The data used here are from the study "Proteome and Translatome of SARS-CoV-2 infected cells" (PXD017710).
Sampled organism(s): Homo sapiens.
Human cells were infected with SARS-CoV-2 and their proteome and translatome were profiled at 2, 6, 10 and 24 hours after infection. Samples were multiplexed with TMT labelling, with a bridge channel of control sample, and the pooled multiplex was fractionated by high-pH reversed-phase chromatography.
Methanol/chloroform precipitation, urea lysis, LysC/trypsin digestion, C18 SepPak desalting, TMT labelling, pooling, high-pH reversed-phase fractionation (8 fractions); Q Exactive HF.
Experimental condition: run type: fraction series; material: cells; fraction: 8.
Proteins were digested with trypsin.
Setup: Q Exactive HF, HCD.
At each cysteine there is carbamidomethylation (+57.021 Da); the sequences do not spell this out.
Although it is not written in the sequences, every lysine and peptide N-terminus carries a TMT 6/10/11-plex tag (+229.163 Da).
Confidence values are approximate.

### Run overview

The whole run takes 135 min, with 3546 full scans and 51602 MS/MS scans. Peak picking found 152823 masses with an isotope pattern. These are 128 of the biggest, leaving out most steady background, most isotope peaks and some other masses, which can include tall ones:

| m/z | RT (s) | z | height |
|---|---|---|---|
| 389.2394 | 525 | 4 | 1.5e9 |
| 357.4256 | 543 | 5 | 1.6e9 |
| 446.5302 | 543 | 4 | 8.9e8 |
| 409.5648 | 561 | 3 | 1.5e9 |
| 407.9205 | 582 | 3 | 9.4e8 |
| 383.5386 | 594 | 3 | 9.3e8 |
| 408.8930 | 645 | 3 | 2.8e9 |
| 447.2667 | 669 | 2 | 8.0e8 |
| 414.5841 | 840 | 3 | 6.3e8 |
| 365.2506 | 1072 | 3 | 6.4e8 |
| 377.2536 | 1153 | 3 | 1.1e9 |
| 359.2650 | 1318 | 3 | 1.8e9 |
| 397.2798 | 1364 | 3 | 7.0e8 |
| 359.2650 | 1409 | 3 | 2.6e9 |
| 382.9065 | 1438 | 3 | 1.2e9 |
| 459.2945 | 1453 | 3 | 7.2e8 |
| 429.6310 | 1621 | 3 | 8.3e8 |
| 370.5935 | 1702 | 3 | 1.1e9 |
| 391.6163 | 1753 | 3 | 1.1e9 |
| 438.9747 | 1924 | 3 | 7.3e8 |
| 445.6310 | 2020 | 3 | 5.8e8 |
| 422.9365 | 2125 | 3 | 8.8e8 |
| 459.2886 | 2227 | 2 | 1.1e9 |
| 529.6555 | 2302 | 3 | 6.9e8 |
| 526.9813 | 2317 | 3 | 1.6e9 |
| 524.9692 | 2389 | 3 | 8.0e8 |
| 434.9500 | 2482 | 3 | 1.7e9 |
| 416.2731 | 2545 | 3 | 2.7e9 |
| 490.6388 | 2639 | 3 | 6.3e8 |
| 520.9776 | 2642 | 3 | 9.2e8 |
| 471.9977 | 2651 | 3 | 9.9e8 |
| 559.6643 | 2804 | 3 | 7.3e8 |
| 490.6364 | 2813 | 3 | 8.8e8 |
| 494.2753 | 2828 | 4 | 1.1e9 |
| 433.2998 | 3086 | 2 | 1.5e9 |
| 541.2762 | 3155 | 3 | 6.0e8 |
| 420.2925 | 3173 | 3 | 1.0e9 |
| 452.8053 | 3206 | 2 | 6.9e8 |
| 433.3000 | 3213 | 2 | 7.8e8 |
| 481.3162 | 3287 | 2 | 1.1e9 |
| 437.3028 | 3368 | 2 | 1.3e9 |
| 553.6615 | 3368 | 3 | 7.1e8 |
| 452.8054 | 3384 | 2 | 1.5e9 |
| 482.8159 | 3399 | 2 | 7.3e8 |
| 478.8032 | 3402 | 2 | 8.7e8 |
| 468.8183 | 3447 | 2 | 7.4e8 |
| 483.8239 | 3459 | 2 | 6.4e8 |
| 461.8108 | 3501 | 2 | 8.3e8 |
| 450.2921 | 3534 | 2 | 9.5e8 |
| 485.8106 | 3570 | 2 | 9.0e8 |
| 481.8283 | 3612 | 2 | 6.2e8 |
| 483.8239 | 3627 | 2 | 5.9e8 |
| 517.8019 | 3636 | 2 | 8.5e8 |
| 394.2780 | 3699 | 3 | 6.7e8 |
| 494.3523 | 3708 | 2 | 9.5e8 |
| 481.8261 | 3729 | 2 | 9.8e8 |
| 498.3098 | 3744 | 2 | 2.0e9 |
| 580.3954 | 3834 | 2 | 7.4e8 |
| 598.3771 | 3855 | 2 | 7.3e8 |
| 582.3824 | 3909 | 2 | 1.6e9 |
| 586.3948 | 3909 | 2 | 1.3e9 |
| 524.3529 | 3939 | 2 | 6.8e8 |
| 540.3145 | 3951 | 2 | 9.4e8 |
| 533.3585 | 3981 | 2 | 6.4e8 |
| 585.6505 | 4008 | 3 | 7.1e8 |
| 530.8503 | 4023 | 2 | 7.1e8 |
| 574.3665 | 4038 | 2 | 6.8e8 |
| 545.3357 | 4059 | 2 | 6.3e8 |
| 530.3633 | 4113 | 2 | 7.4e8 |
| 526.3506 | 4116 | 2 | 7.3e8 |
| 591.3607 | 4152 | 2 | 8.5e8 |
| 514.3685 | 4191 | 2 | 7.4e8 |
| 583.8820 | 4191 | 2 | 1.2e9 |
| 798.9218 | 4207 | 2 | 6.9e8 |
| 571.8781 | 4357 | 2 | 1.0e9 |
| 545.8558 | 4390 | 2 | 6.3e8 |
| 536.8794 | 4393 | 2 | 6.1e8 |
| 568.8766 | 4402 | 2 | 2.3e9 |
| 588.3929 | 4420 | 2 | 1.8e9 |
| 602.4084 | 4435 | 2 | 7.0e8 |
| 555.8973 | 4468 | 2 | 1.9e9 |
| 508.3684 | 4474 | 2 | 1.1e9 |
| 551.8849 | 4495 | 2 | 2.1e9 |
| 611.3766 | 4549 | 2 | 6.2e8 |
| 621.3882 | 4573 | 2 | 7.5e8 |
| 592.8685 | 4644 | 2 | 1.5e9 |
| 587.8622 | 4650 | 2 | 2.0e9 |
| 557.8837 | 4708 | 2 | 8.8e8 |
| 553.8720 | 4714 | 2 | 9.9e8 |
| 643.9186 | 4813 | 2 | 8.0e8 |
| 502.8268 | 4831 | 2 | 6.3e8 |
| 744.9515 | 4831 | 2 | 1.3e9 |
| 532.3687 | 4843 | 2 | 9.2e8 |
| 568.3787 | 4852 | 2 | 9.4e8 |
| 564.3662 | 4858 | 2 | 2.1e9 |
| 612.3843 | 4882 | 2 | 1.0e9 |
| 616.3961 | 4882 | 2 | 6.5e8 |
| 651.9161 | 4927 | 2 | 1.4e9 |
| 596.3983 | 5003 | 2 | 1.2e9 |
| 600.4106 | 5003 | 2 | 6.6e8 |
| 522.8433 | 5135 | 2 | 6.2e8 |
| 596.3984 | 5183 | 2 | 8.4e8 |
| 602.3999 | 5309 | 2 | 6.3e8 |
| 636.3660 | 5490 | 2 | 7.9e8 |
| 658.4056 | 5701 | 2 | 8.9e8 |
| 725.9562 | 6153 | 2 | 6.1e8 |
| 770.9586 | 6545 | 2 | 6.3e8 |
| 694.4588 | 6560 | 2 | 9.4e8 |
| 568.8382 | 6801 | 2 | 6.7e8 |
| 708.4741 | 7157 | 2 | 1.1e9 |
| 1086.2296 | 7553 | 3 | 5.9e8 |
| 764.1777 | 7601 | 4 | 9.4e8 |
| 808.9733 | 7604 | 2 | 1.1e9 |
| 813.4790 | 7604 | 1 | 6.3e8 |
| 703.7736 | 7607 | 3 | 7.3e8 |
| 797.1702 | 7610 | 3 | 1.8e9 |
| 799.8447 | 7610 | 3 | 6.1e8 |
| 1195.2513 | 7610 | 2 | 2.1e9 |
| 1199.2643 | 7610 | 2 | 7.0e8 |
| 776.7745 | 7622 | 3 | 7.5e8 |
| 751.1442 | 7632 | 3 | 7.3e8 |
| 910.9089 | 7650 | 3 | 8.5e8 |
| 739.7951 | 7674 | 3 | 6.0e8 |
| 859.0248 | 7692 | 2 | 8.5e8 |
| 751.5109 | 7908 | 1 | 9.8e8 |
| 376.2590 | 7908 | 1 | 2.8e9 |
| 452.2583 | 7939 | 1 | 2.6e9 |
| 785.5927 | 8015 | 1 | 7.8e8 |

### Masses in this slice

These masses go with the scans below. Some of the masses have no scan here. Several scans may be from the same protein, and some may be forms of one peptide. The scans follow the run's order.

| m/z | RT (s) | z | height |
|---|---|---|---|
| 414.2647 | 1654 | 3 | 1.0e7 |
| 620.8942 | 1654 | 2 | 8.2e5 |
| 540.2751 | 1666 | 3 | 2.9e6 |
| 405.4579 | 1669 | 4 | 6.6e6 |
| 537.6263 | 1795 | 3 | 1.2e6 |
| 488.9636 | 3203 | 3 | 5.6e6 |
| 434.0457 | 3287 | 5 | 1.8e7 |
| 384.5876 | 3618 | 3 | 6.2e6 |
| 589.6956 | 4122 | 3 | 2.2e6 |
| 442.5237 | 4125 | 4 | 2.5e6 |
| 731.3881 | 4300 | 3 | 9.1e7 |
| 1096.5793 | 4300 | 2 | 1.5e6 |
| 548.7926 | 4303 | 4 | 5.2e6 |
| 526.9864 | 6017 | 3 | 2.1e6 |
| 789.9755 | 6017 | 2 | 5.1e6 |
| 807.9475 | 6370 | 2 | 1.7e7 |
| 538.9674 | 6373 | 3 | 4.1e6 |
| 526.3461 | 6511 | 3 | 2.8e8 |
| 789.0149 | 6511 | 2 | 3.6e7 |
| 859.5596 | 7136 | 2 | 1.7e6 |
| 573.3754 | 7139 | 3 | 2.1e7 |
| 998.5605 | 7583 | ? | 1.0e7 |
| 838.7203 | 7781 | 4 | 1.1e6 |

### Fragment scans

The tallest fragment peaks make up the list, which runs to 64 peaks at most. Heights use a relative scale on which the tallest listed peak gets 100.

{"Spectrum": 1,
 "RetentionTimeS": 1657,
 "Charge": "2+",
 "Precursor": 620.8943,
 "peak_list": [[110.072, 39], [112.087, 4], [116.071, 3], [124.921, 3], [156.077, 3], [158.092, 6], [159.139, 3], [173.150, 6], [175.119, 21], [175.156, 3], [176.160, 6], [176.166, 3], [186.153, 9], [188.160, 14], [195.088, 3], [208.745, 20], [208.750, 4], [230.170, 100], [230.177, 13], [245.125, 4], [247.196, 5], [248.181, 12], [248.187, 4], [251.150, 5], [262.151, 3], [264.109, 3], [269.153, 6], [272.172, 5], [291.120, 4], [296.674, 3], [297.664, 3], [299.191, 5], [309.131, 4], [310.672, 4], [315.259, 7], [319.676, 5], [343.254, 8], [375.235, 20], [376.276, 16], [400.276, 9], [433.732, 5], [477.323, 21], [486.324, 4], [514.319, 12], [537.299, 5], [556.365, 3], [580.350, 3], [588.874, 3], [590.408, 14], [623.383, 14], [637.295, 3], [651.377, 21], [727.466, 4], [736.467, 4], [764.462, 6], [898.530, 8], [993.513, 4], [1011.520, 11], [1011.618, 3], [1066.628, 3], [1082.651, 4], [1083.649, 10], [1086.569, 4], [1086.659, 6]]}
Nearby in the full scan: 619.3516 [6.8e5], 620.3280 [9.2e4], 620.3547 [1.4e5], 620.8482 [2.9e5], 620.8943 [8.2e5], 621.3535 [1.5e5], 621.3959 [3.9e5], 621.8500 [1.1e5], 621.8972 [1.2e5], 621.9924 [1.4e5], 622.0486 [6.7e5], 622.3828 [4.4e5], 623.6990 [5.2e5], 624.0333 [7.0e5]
Peptide call: IGNHITK
Probability: 99%
Protein: Insulin-degrading enzyme (IDE, P14735)
Ions assigned:
m/z 230.170: cleaved tag
m/z 110.072: H immonium
m/z 651.377: b4
m/z 477.323: y2
m/z 376.276: y1
m/z 623.383: a4
m/z 590.408: y3
m/z 514.319: b3
m/z 400.276: b2
m/z 343.254: b1
m/z 898.530: y6
m/z 315.259: a1
m/z 764.462: b5
m/z 309.131: internal-GNH
m/z 727.466: y4
m/z 736.467: a5
m/z 486.324: a3

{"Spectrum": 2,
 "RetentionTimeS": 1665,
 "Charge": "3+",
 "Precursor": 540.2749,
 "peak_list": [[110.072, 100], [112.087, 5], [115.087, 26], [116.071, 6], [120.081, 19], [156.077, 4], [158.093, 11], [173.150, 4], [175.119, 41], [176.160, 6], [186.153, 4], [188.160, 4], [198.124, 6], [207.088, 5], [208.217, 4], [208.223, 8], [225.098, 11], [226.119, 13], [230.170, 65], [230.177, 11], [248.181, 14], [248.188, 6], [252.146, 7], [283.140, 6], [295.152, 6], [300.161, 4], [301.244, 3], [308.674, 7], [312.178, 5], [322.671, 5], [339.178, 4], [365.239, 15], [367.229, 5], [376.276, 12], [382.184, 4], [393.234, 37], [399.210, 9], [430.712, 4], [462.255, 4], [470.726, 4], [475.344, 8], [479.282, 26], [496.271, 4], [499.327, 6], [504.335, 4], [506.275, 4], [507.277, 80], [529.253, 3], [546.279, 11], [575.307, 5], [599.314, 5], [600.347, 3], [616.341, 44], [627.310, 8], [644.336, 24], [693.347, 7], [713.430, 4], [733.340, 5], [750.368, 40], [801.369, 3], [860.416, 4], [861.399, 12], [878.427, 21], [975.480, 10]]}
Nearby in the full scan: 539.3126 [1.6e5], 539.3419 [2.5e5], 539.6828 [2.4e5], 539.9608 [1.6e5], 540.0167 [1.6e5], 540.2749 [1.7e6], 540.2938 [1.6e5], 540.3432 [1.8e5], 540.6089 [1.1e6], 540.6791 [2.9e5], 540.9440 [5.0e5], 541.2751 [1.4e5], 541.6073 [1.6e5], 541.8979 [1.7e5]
Peptide call: YNHPQGFFSHR
Probability: 99%
Protein: THO complex subunit 5 (THOC5, Q13769)
Ions assigned:
m/z 110.072: H immonium
m/z 507.277: b2
m/z 230.170: cleaved tag
m/z 616.341: a3
m/z 175.119: y1
m/z 750.368: y6
m/z 393.234: b1
m/z 479.282: a2
m/z 644.336: b3
m/z 878.427: y7
m/z 120.081: F immonium
m/z 365.239: a1
m/z 226.119: internal-PQ
m/z 861.399: y7-NH3
m/z 158.093: y1-NH3
m/z 546.279: y4
m/z 225.098: internal-SH
m/z 975.480: y8
m/z 399.210: y3
m/z 627.310: b3-NH3
m/z 693.347: y5
m/z 283.140: internal-PQG
m/z 198.124: internal-PQ-CO
m/z 295.152: y2-NH3
m/z 322.671: b3++
m/z 312.178: y2
m/z 112.087: R-NH3 immonium
m/z 733.340: y6-NH3
m/z 207.088: internal-SH-H2O
m/z 382.184: y3-NH3
m/z 430.712: y7-H2O++
m/z 860.416: y7-H2O
m/z 529.253: y4-NH3

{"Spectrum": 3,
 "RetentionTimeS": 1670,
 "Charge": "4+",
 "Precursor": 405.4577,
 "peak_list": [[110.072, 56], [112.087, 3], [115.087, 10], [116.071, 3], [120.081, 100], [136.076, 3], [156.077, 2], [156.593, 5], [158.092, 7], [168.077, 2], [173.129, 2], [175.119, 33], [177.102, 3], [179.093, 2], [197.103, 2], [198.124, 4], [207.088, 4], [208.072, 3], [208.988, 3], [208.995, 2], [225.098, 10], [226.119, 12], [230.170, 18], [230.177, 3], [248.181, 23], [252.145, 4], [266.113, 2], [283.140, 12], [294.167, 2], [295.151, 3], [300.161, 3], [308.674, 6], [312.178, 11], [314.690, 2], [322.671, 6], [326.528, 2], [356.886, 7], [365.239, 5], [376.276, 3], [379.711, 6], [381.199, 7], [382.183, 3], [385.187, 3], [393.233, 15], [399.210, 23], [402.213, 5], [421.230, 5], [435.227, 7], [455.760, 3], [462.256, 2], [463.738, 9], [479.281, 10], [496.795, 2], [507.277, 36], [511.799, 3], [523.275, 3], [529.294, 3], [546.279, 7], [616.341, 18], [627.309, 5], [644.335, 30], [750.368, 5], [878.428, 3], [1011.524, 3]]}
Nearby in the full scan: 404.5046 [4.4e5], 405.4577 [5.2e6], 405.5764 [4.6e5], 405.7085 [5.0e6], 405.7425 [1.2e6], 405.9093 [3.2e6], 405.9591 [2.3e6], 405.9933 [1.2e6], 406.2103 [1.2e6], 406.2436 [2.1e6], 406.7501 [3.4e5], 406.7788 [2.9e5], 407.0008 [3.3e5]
Same neutral mass as scan 2, at another charge and at about the same time. Recurring here: that scan's b3, b3++, y1, y2, y3, y4, y6 and y7.
Peptide call: YNHPQGFFSHR
Probability: 99%
Protein: THO complex subunit 5 (THOC5, Q13769)
Ions assigned:
m/z 120.081: F immonium
m/z 110.072: H immonium
m/z 507.277: b2
m/z 175.119: y1
m/z 644.335: b3
m/z 399.210: y3
m/z 616.341: a3
m/z 230.170: cleaved tag
m/z 393.233: b1
m/z 283.140: internal-PQG
m/z 226.119: internal-PQ
m/z 312.178: y2
m/z 225.098: internal-SH
m/z 479.281: a2
m/z 463.738: b6++
m/z 158.092: y1-NH3
m/z 546.279: y4
m/z 435.227: b5++
m/z 381.199: y3-H2O
m/z 322.671: b3++
m/z 365.239: a1
m/z 627.309: b3-NH3
m/z 750.368: y6
m/z 156.593: y2++
m/z 207.088: internal-SH-H2O
m/z 198.124: internal-PQ-CO
m/z 112.087: R-NH3 immonium
m/z 295.151: y2-NH3
m/z 382.183: y3-NH3
m/z 878.428: y7
m/z 136.076: Y immonium
m/z 197.103: internal-SH-CO
m/z 294.167: y2-H2O

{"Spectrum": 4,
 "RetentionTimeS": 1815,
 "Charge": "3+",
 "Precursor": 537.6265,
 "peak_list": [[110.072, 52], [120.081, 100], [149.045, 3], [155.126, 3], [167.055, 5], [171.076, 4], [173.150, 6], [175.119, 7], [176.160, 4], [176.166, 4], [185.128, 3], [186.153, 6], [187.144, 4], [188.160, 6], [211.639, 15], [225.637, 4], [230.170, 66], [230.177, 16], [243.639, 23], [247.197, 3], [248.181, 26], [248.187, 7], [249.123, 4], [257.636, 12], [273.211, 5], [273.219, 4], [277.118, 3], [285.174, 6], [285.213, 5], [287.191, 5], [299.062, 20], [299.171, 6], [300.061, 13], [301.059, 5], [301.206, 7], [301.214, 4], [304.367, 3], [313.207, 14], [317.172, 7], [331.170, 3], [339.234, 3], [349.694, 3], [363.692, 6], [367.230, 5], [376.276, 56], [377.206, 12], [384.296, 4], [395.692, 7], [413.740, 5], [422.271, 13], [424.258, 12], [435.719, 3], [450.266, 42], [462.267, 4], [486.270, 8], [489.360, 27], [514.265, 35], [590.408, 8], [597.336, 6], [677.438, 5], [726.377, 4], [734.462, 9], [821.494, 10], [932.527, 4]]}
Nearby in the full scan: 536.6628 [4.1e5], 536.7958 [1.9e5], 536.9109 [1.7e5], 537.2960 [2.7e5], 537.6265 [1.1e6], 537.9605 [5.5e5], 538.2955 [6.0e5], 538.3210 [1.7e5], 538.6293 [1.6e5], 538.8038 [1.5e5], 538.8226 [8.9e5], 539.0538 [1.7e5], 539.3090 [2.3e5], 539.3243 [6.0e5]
Peptide call: M[+15.9949]HFESGSTLK
Probability: 99%
Protein: Ubiquitin carboxyl-terminal hydrolase isozyme L3 (UCHL3, P15374)
Ions assigned:
m/z 120.081: F immonium
m/z 230.170: cleaved tag
m/z 376.276: y1
m/z 110.072: H immonium
m/z 450.266: b2-CH4SO
m/z 514.265: b2
m/z 489.360: y2
m/z 377.206: b1
m/z 257.636: b2++
m/z 821.494: y6
m/z 734.462: y5
m/z 486.270: a2
m/z 590.408: y3
m/z 395.692: b4++
m/z 597.336: b3-CH4SO
m/z 287.191: y3-NH3++
m/z 677.438: y4
m/z 726.377: b4-CH4SO
m/z 932.527: y7-H2O
m/z 249.123: internal-FE-CO
m/z 331.170: b3++
m/z 277.118: internal-FE

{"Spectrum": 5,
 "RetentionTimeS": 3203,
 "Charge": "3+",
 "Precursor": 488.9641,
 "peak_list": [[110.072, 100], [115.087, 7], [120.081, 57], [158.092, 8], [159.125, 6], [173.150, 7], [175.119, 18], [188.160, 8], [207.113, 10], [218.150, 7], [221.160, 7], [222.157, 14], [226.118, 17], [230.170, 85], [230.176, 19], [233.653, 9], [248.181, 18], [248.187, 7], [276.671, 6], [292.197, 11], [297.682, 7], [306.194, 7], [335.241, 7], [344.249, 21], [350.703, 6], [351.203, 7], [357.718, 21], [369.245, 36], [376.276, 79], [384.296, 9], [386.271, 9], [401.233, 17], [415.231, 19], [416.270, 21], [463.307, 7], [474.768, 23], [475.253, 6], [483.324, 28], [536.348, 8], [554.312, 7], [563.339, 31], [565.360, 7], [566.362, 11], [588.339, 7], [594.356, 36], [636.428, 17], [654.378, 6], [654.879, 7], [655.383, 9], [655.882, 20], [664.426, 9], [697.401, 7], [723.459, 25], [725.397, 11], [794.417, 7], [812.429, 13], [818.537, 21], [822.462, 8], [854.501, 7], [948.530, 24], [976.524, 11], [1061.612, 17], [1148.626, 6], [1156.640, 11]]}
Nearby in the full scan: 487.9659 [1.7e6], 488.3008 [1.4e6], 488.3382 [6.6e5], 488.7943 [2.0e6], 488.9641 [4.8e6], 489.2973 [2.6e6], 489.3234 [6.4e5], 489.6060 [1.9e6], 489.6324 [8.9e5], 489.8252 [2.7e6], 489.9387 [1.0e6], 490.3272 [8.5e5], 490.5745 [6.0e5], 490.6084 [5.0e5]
Peptide call: RPQMSFLK
Probability: 99%
Protein: eEF1A lysine and N-terminal methyltransferase (METTL13, Q8N6R0)
Ions assigned:
m/z 230.170: cleaved tag
m/z 376.276: y1
m/z 120.081: F immonium
m/z 594.356: b3-NH3
m/z 483.324: b2
m/z 723.459: y4
m/z 948.530: a6
m/z 415.231: b5++
m/z 636.428: y3
m/z 812.429: b5-NH3
m/z 976.524: b6
m/z 725.397: b4-NH3
m/z 386.271: b1
m/z 233.653: b2-NH3++
m/z 306.194: b3++
m/z 297.682: b3-NH3++
m/z 854.501: y5

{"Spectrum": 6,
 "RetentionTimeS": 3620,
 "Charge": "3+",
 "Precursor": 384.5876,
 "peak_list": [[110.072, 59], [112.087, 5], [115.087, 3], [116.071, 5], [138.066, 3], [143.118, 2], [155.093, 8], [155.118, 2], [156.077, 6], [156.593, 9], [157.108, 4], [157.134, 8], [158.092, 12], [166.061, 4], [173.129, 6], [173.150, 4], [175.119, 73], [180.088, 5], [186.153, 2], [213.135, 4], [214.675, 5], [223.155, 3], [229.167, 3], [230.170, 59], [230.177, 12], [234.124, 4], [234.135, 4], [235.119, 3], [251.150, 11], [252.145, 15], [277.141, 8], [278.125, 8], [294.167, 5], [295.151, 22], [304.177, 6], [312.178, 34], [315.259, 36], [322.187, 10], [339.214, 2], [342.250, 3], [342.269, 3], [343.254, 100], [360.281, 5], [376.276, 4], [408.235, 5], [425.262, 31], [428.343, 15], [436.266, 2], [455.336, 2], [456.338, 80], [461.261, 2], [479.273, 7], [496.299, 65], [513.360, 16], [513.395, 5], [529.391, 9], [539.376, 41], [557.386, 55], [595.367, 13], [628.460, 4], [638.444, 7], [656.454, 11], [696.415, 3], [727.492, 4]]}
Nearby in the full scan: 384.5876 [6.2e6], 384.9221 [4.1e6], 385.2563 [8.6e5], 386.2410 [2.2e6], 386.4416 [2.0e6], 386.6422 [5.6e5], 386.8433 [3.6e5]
Peptide call: LITVALHR
Probability: 99%
Protein: eEF1A lysine and N-terminal methyltransferase (METTL13, Q8N6R0)
Ions assigned:
m/z 343.254: b1
m/z 456.338: b2
m/z 175.119: y1
m/z 496.299: y4
m/z 110.072: H immonium
m/z 230.170: cleaved tag
m/z 557.386: b3
m/z 539.376: b3-H2O
m/z 315.259: a1
m/z 312.178: y2
m/z 425.262: y3
m/z 295.151: y2-NH3
m/z 428.343: a2
m/z 595.367: y5
m/z 158.092: y1-NH3
m/z 251.150: internal-LH
m/z 656.454: b4
m/z 322.187: internal-ALH
m/z 156.593: y2++
m/z 529.391: a3
m/z 638.444: b4-H2O
m/z 479.273: y4-NH3
m/z 294.167: y2-H2O
m/z 408.235: y3-NH3
m/z 112.087: R-NH3 immonium
m/z 628.460: a4
m/z 157.108: y1-H2O
m/z 213.135: y3++
m/z 727.492: b5
m/z 223.155: internal-LH-CO
m/z 696.415: y6

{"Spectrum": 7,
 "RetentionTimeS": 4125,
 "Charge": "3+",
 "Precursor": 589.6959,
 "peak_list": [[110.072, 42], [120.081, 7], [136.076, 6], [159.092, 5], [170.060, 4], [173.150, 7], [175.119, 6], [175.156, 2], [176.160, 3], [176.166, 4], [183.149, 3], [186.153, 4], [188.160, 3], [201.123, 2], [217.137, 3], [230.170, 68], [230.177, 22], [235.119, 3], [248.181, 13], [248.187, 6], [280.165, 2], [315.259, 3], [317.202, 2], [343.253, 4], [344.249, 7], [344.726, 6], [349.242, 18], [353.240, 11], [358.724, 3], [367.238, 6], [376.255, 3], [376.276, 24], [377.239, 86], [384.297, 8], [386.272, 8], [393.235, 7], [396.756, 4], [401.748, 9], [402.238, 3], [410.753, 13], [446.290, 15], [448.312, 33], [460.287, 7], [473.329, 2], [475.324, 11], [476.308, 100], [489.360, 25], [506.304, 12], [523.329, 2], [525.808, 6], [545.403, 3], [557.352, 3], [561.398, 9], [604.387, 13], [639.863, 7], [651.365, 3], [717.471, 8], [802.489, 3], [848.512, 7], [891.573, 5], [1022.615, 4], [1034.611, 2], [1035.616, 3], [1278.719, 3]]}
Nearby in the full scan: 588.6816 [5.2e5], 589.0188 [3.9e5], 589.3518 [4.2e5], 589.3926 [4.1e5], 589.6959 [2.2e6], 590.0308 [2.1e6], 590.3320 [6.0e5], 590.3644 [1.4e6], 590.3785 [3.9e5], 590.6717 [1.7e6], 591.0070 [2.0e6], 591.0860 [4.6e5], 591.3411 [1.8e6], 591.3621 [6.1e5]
Peptide call: RHPLSVMLDLK
Probability: 99%
Protein: THO complex subunit 5 (THOC5, Q13769)
Ions assigned:
m/z 230.170: cleaved tag
m/z 110.072: H immonium
m/z 489.360: y2
m/z 376.276: y1
m/z 410.753: b5++
m/z 604.387: y3
m/z 506.304: b2-NH3
m/z 401.748: b5-H2O++
m/z 717.471: y4
m/z 386.272: b1
m/z 639.863: b9++
m/z 460.287: b6++
m/z 848.512: y5
m/z 367.238: b4++
m/z 525.808: b7++
m/z 802.489: b5-H2O
m/z 1278.719: b9
m/z 402.238: b5-NH3++
m/z 358.724: b4-NH3++
m/z 1035.616: y7 isotope
m/z 1034.611: y7
m/z 523.329: b2

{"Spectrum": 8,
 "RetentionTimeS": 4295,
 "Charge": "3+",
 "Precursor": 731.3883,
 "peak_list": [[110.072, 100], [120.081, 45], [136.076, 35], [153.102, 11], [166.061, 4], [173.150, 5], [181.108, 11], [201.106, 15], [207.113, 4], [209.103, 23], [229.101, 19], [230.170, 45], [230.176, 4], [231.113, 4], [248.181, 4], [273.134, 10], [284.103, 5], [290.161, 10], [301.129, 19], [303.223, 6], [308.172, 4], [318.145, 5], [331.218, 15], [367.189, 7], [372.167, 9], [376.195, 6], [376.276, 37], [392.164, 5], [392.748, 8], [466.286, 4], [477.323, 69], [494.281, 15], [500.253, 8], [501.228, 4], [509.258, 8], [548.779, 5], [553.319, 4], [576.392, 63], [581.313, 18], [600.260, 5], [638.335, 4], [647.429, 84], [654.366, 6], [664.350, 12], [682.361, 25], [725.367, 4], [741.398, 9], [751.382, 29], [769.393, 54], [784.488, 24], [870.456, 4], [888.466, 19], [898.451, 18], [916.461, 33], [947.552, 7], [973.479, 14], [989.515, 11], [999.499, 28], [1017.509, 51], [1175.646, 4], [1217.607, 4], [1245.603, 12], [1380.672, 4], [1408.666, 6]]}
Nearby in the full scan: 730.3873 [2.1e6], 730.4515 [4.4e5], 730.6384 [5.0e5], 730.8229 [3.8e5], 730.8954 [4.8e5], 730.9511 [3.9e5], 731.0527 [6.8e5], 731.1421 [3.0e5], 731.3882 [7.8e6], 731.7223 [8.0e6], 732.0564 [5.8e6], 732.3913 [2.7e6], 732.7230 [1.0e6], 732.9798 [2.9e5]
Peptide call: TYSTSFTPMYHAVTK
Probability: 99%
Protein: Glutathione reductase, mitochondrial (GSR, P00390)
Ions assigned:
m/z 110.072: H immonium
m/z 647.429: y4
m/z 477.323: y2
m/z 576.392: y3
m/z 769.393: b5
m/z 1017.509: b7
m/z 120.081: F immonium
m/z 230.170: cleaved tag
m/z 376.276: y1
m/z 136.076: Y immonium
m/z 916.461: b6
m/z 751.382: b5-H2O
m/z 999.499: b7-H2O
m/z 682.361: b4
m/z 784.488: y5
m/z 209.103: internal-HA
m/z 229.101: internal-PM
m/z 301.129: internal-YH
m/z 888.466: a6
m/z 898.451: b6-H2O
m/z 581.313: b3
m/z 494.281: b2
m/z 201.106: internal-PM-CO
m/z 331.218: b1
m/z 1245.603: b9
m/z 664.350: b4-H2O
m/z 989.515: a7
m/z 181.108: internal-HA-CO
m/z 273.134: internal-YH-CO
m/z 741.398: a5
m/z 372.167: internal-YHA
m/z 392.748: y5++
m/z 947.552: y6
m/z 654.366: a4
m/z 303.223: a1
m/z 1408.666: b10
m/z 600.260: internal-PMYHA
m/z 392.164: internal-PMY
m/z 1175.646: y8
m/z 466.286: a2
m/z 1217.607: a9
m/z 1380.672: a10
m/z 308.172: internal-HAV
m/z 553.319: a3

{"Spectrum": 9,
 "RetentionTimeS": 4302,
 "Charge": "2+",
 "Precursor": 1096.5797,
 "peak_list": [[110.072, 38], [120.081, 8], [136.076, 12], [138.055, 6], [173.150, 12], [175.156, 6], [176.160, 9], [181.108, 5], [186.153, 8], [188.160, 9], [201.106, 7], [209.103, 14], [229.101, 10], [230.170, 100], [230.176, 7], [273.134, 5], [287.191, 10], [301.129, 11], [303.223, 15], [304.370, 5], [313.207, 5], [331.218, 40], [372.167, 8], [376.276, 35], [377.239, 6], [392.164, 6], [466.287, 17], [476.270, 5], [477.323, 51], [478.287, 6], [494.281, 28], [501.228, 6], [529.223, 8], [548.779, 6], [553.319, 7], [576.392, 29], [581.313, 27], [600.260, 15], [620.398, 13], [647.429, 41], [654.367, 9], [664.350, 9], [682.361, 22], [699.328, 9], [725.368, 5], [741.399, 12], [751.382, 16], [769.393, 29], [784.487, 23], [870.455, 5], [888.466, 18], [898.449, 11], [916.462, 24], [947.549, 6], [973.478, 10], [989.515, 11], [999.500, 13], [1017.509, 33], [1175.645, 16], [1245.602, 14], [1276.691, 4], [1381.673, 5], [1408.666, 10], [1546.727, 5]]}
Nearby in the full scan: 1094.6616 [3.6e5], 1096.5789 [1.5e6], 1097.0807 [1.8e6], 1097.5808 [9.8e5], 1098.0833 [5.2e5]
Same neutral mass as scan 8, in a different charge state and at about the same time. Shared peaks include that scan's b10, y1, y2, y3, y4, y5, y6 and y8.
Peptide call: TYSTSFTPMYHAVTK
Probability: 99%
Protein: Glutathione reductase, mitochondrial (GSR, P00390)
Ions assigned:
m/z 230.170: cleaved tag
m/z 477.323: y2
m/z 647.429: y4
m/z 331.218: b1
m/z 110.072: H immonium
m/z 376.276: y1
m/z 1017.509: b7
m/z 576.392: y3
m/z 769.393: b5
m/z 494.281: b2
m/z 581.313: b3
m/z 916.462: b6
m/z 784.487: y5
m/z 682.361: b4
m/z 888.466: a6
m/z 466.287: a2
m/z 1175.645: y8
m/z 751.382: b5-H2O
m/z 600.260: internal-PMYHA
m/z 303.223: a1
m/z 1245.602: b9
m/z 209.103: internal-HA
m/z 999.500: b7-H2O
m/z 136.076: Y immonium
m/z 741.399: a5
m/z 898.449: b6-H2O
m/z 989.515: a7
m/z 301.129: internal-YH
m/z 1408.666: b10
m/z 229.101: internal-PM
m/z 664.350: b4-H2O
m/z 699.328: internal-PMYHAV
m/z 654.367: a4
m/z 372.167: internal-YHA
m/z 529.223: internal-PMYH
m/z 120.081: F immonium
m/z 201.106: internal-PM-CO
m/z 553.319: a3
m/z 392.164: internal-PMY
m/z 947.549: y6
m/z 273.134: internal-YH-CO
m/z 476.270: b2-H2O
m/z 181.108: internal-HA-CO
m/z 1276.691: y9

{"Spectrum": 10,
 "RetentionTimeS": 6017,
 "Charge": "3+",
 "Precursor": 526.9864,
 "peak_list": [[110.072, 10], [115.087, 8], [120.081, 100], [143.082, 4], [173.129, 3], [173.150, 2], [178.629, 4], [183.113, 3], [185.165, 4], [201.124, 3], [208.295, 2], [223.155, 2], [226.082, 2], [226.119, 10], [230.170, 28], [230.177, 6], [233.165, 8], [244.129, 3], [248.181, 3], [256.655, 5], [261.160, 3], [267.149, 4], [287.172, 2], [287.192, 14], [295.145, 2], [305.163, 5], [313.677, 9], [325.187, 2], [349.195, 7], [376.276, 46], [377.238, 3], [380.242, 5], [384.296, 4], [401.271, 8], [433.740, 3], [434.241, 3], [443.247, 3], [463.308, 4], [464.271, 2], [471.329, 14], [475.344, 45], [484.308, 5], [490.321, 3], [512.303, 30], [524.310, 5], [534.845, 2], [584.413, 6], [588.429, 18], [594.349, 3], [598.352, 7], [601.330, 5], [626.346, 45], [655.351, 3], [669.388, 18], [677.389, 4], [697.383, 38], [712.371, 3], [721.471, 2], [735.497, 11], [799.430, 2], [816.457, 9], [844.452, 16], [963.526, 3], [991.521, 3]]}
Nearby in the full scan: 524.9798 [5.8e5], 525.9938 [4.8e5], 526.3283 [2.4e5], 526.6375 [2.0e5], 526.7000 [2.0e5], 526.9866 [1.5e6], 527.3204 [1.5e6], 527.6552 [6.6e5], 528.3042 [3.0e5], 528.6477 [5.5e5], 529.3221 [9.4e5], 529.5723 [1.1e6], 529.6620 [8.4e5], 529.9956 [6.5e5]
Peptide call: GPQNAFFLVK
Probability: 99%
Protein: Transcriptional enhancer factor TEF-1 (TEAD1, P28347)
Ions assigned:
m/z 120.081: F immonium
m/z 376.276: y1
m/z 475.344: y2
m/z 626.346: b4
m/z 697.383: b5
m/z 512.303: b3
m/z 230.170: cleaved tag
m/z 588.429: y3
m/z 669.388: a5
m/z 844.452: b6
m/z 287.192: b1
m/z 735.497: y4
m/z 226.119: internal-PQ
m/z 816.457: a6
m/z 233.165: internal-FL-CO
m/z 598.352: y8++
m/z 484.308: a3
m/z 267.149: internal-FF-CO
m/z 261.160: internal-FL
m/z 963.526: a7
m/z 991.521: b7
m/z 295.145: internal-FF

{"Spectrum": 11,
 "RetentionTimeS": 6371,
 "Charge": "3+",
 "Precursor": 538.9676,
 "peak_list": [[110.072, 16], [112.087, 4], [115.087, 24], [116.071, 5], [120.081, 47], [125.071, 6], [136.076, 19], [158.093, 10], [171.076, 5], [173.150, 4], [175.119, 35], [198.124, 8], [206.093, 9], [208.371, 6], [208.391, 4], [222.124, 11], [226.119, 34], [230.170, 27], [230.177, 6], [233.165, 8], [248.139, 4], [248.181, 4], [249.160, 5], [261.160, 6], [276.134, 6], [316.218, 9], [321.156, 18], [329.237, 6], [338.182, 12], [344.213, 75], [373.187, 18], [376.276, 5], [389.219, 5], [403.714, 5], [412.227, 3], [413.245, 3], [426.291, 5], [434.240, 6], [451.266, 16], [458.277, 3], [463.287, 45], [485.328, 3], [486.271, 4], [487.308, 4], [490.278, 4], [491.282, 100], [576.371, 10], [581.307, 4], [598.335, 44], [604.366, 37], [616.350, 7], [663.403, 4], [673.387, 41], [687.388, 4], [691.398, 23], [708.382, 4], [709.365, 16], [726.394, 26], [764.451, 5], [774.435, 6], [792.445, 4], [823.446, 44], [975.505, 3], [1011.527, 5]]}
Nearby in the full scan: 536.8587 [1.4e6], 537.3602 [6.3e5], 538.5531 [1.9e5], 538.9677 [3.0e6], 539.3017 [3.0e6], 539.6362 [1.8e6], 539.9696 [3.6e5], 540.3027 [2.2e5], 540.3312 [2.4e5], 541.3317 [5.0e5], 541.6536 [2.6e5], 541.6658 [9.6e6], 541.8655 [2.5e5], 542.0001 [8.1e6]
Peptide call: NFLSTPQFLYR
Probability: 99%
Protein: Derlin-1 (DERL1, Q9BUN8)
Ions assigned:
m/z 491.282: b2
m/z 344.213: b1
m/z 120.081: F immonium
m/z 463.287: a2
m/z 598.335: y4
m/z 823.446: y6
m/z 673.387: b4-H2O
m/z 604.366: b3
m/z 175.119: y1
m/z 226.119: internal-PQ
m/z 230.170: cleaved tag
m/z 726.394: y5
m/z 691.398: b4
m/z 136.076: Y immonium
m/z 321.156: y2-NH3
m/z 373.187: internal-PQF
m/z 709.365: y5-NH3
m/z 451.266: y3
m/z 338.182: y2
m/z 158.093: y1-NH3
m/z 576.371: a3
m/z 316.218: a1
m/z 198.124: internal-PQ-CO
m/z 233.165: internal-FL-CO
m/z 261.160: internal-FL
m/z 276.134: internal-QF
m/z 434.240: y3-NH3
m/z 774.435: b5-H2O
m/z 764.451: a5
m/z 403.714: y6-NH3++
m/z 1011.527: y8
m/z 389.219: internal-QFL
m/z 486.271: internal-PQFL
m/z 663.403: a4
m/z 248.139: internal-QF-CO
m/z 792.445: b5
m/z 112.087: R-NH3 immonium
m/z 581.307: y4-NH3
m/z 412.227: y6++

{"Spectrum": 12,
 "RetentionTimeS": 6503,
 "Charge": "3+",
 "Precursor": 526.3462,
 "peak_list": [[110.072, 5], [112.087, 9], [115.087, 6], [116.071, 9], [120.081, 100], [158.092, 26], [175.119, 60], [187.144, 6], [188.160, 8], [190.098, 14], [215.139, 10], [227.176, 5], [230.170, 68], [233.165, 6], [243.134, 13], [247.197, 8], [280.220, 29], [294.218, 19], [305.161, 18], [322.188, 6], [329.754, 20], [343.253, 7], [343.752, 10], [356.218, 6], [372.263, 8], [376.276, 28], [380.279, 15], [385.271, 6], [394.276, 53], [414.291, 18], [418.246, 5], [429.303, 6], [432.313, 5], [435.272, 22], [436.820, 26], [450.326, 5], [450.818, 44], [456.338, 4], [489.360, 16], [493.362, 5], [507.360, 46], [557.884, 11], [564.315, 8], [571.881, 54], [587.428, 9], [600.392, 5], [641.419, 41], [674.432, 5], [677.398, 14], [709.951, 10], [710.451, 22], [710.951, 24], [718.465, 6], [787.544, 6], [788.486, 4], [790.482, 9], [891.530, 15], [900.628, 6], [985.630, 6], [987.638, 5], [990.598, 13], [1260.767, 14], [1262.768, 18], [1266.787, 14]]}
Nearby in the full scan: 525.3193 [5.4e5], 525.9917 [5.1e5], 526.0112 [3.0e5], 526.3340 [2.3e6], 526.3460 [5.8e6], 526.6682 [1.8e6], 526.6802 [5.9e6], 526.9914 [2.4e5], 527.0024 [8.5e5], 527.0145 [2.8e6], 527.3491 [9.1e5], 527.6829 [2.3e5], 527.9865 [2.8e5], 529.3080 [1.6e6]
Peptide call: KVTILELFR
Probability: 99%
Protein: Solute carrier family 2, facilitated glucose transporter member 1 (SLC2A1, P11166)
Ions assigned:
m/z 120.081: F immonium
m/z 230.170: cleaved tag
m/z 175.119: y1
m/z 571.881: b6++
m/z 394.276: b3++
m/z 507.360: b5++
m/z 450.818: b4++
m/z 158.092: y1-NH3
m/z 435.272: y3
m/z 294.218: b1++
m/z 305.161: y2-NH3
m/z 891.530: y7
m/z 677.398: y5
m/z 243.134: internal-LE
m/z 990.598: y8
m/z 343.752: b2++
m/z 215.139: internal-TI
m/z 112.087: R-NH3 immonium
m/z 587.428: b1
m/z 790.482: y6
m/z 564.315: y4
m/z 787.544: b3
m/z 900.628: b4
m/z 356.218: internal-ILE
m/z 187.144: internal-TI-CO
m/z 322.188: y2
m/z 385.271: b3-H2O++
m/z 418.246: y3-NH3
m/z 227.176: internal-IL

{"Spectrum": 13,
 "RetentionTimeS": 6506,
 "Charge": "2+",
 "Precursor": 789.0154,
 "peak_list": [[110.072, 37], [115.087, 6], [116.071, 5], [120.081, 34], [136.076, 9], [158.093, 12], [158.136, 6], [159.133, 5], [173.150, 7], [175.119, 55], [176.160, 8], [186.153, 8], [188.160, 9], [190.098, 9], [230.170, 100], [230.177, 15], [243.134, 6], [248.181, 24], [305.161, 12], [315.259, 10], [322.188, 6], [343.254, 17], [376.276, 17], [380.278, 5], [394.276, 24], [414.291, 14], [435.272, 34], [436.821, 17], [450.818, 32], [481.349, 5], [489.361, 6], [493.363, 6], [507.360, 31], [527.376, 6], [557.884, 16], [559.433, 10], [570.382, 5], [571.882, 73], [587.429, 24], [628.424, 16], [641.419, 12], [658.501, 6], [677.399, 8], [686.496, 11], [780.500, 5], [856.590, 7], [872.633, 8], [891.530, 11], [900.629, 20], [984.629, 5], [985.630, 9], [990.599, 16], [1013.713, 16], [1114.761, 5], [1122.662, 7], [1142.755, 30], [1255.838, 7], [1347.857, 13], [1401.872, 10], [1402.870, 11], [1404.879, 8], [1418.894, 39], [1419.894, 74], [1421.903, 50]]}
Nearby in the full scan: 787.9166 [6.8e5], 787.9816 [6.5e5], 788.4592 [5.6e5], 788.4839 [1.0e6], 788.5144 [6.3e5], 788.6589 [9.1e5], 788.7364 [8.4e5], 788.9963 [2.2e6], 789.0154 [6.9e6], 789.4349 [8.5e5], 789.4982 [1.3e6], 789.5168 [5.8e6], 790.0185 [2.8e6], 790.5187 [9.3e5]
Same neutral mass as scan 12, in a different charge state and at about the same time. The peaks in common include scan 12's b5++, b6++, y1, y2, y3, y5, y7 and y8.
Peptide call: KVTILELFR
Probability: 99%
Protein: Solute carrier family 2, facilitated glucose transporter member 1 (SLC2A1, P11166)
Ions assigned:
m/z 230.170: cleaved tag
m/z 571.882: b6++
m/z 175.119: y1
m/z 435.272: y3
m/z 120.081: F immonium
m/z 450.818: b4++
m/z 507.360: b5++
m/z 1142.755: b6
m/z 587.429: b1
m/z 900.629: b4
m/z 1013.713: b5
m/z 990.599: y8
m/z 628.424: b7++
m/z 305.161: y2-NH3
m/z 158.093: y1-NH3
m/z 686.496: b2
m/z 891.530: y7
m/z 559.433: a1
m/z 872.633: a4
m/z 677.399: y5
m/z 1255.838: b7
m/z 322.188: y2
m/z 243.134: internal-LE
m/z 658.501: a2
m/z 1114.761: a6
m/z 780.500: p-NH3++

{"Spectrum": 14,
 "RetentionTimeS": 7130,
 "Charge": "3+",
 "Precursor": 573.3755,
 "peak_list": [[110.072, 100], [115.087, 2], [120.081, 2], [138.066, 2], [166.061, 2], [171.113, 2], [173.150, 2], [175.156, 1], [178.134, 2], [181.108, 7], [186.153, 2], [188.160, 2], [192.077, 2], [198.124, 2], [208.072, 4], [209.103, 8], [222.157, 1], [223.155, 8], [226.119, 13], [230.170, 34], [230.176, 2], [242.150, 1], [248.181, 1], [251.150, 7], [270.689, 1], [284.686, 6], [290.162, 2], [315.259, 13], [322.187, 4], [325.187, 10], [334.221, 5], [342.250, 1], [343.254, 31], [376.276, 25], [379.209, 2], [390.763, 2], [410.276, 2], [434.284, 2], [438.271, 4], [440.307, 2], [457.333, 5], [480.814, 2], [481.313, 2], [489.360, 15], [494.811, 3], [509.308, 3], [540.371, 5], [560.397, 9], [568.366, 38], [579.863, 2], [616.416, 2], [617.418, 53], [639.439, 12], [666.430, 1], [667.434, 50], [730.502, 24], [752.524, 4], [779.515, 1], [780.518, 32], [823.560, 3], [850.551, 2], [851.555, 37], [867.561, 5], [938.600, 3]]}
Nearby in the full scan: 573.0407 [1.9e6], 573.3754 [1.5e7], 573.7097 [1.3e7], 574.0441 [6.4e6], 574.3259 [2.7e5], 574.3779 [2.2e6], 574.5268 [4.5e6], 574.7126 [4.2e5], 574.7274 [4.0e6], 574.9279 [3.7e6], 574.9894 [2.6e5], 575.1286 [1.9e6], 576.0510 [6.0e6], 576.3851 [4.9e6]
Peptide call: LPQVLAHLGALK
Probability: 99%
Protein: Queuosine 5'-phosphate N-glycosylase/hydrolase (QNG1, Q5T6V5)
Ions assigned:
m/z 110.072: H immonium
m/z 617.418: y4
m/z 667.434: b4
m/z 568.366: b3
m/z 851.555: b6
m/z 230.170: cleaved tag
m/z 780.518: b5
m/z 343.254: b1
m/z 376.276: y1
m/z 730.502: y5
m/z 489.360: y2
m/z 226.119: internal-PQ
m/z 315.259: a1
m/z 639.439: a4
m/z 325.187: internal-PQV
m/z 560.397: y3
m/z 223.155: internal-HL-CO
m/z 209.103: internal-AH
m/z 251.150: internal-HL
m/z 181.108: internal-AH-CO
m/z 867.561: y6
m/z 540.371: a3
m/z 322.187: internal-LAH
m/z 438.271: internal-PQVL
m/z 752.524: a5
m/z 823.560: a6
m/z 494.811: b7++
m/z 938.600: y7
m/z 509.308: internal-PQVLA
m/z 579.863: b9++
m/z 440.307: b2
m/z 434.284: y6++
m/z 379.209: internal-AHLG
m/z 171.113: internal-LG
m/z 198.124: internal-PQ-CO
m/z 242.150: internal-LGA

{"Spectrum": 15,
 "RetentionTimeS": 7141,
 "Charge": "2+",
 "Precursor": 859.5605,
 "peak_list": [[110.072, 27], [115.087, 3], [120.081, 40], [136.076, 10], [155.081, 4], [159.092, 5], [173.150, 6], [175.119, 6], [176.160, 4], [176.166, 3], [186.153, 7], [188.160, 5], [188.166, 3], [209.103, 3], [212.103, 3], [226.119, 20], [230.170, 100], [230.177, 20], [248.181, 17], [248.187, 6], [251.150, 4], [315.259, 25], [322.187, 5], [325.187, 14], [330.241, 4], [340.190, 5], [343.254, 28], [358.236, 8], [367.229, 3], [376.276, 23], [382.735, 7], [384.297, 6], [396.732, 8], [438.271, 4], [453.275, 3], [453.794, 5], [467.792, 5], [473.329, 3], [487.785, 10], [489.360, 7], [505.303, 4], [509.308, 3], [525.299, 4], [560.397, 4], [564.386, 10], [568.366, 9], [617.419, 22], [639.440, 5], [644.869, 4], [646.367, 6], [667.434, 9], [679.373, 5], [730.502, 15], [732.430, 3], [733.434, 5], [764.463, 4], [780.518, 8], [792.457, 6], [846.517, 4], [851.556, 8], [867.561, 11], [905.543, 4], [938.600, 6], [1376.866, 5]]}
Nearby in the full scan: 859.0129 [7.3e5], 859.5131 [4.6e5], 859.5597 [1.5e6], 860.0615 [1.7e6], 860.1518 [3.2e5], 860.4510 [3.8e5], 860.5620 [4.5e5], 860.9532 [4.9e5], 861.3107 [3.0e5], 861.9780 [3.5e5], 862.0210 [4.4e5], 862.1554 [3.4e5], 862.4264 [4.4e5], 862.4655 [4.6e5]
Same neutral mass as scan 14, at another charge and at about the same time. Recurring here: that scan's b6, y1, y2, y3, y4, y5, y6 and y7.
Peptide call: LPQVLAHLGALK
Probability: 99%
Protein: Queuosine 5'-phosphate N-glycosylase/hydrolase (QNG1, Q5T6V5)
Ions assigned:
m/z 230.170: cleaved tag
m/z 343.254: b1
m/z 110.072: H immonium
m/z 315.259: a1
m/z 376.276: y1
m/z 617.419: y4
m/z 730.502: y5
m/z 325.187: internal-PQV
m/z 867.561: y6
m/z 568.366: b3
m/z 667.434: b4
m/z 851.556: b6
m/z 780.518: b5
m/z 489.360: y2
m/z 646.367: internal-PQVLAH
m/z 938.600: y7
m/z 322.187: internal-LAH
m/z 639.440: a4
m/z 560.397: y3
m/z 438.271: internal-PQVL
m/z 509.308: internal-PQVLA

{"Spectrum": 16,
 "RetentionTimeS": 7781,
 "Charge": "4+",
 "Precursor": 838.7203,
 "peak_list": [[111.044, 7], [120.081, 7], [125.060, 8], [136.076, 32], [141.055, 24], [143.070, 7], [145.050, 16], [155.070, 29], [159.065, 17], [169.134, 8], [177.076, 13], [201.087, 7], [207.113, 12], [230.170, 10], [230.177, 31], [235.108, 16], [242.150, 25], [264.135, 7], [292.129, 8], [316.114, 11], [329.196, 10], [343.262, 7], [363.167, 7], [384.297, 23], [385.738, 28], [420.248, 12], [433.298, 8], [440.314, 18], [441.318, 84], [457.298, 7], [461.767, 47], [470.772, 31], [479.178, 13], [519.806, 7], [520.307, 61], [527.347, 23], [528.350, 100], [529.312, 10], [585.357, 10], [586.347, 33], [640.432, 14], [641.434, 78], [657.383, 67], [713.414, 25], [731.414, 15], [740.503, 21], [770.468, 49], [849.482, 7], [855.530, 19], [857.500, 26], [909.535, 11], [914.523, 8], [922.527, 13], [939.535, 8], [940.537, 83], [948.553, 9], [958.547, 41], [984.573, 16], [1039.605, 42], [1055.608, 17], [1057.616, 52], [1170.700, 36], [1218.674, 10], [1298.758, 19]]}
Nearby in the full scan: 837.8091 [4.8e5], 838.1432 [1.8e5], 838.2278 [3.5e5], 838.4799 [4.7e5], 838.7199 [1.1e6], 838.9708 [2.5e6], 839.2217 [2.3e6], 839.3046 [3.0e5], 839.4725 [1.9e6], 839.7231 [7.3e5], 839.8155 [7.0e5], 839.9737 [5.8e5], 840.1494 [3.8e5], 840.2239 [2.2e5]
Peptide call: AGVQQPVYATIGSGIVNTAFTVVSLFVVER
Probability: 60%
Other possibilities: something unlisted (confidence 40%)
Protein: Solute carrier family 2, facilitated glucose transporter member 1 (SLC2A1, P11166), if the peptide is right
Ions assigned:
m/z 136.076: Y immonium
m/z 713.414: b5
m/z 909.535: b7
m/z 585.357: b4
m/z 230.170: cleaved tag
m/z 948.553: y8
m/z 120.081: F immonium
m/z 849.482: y7
m/z 457.298: b3

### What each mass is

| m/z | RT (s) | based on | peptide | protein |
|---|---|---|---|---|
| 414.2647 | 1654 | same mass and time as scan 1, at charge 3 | IGNHITK | IDE |
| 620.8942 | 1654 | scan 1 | IGNHITK | IDE |
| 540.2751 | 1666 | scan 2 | YNHPQGFFSHR | THOC5 |
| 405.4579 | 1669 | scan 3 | YNHPQGFFSHR | THOC5 |
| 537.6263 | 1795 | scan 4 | M[+15.9949]HFESGSTLK | UCHL3 |
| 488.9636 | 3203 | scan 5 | RPQMSFLK | METTL13 |
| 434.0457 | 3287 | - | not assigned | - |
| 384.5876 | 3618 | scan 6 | LITVALHR | METTL13 |
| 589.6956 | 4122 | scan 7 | RHPLSVMLDLK | THOC5 |
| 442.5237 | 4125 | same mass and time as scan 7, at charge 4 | RHPLSVMLDLK | THOC5 |
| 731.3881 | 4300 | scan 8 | TYSTSFTPMYHAVTK | GSR |
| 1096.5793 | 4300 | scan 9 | TYSTSFTPMYHAVTK | GSR |
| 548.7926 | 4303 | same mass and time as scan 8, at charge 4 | TYSTSFTPMYHAVTK | GSR |
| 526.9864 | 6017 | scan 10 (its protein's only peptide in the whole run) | GPQNAFFLVK | TEAD1 (rests on one peptide) |
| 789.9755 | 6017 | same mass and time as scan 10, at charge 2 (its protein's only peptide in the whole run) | GPQNAFFLVK | TEAD1 (rests on one peptide) |
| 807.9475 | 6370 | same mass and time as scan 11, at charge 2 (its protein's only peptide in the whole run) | NFLSTPQFLYR | DERL1 (rests on one peptide) |
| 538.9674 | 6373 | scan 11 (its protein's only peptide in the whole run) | NFLSTPQFLYR | DERL1 (rests on one peptide) |
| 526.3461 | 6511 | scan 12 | KVTILELFR | SLC2A1 |
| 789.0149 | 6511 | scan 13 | KVTILELFR | SLC2A1 |
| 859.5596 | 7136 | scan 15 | LPQVLAHLGALK | QNG1 |
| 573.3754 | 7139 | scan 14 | LPQVLAHLGALK | QNG1 |
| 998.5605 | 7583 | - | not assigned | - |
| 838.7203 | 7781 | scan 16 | AGVQQPVYATIGSGIVNTAFTVVSLFVVER (uncertain) | SLC2A1, if the peptide is right |

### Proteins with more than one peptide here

- Scans 2, 3 and 7: 2 peptides of THO complex subunit 5 (THOC5, Q13769). These scans cover residues 343-353 and 673-683 of its 683 residues.
- Scans 5 and 6: 2 peptides of eEF1A lysine and N-terminal methyltransferase (METTL13, Q8N6R0). These scans cover residues 95-102 and 333-340 of its 699 residues.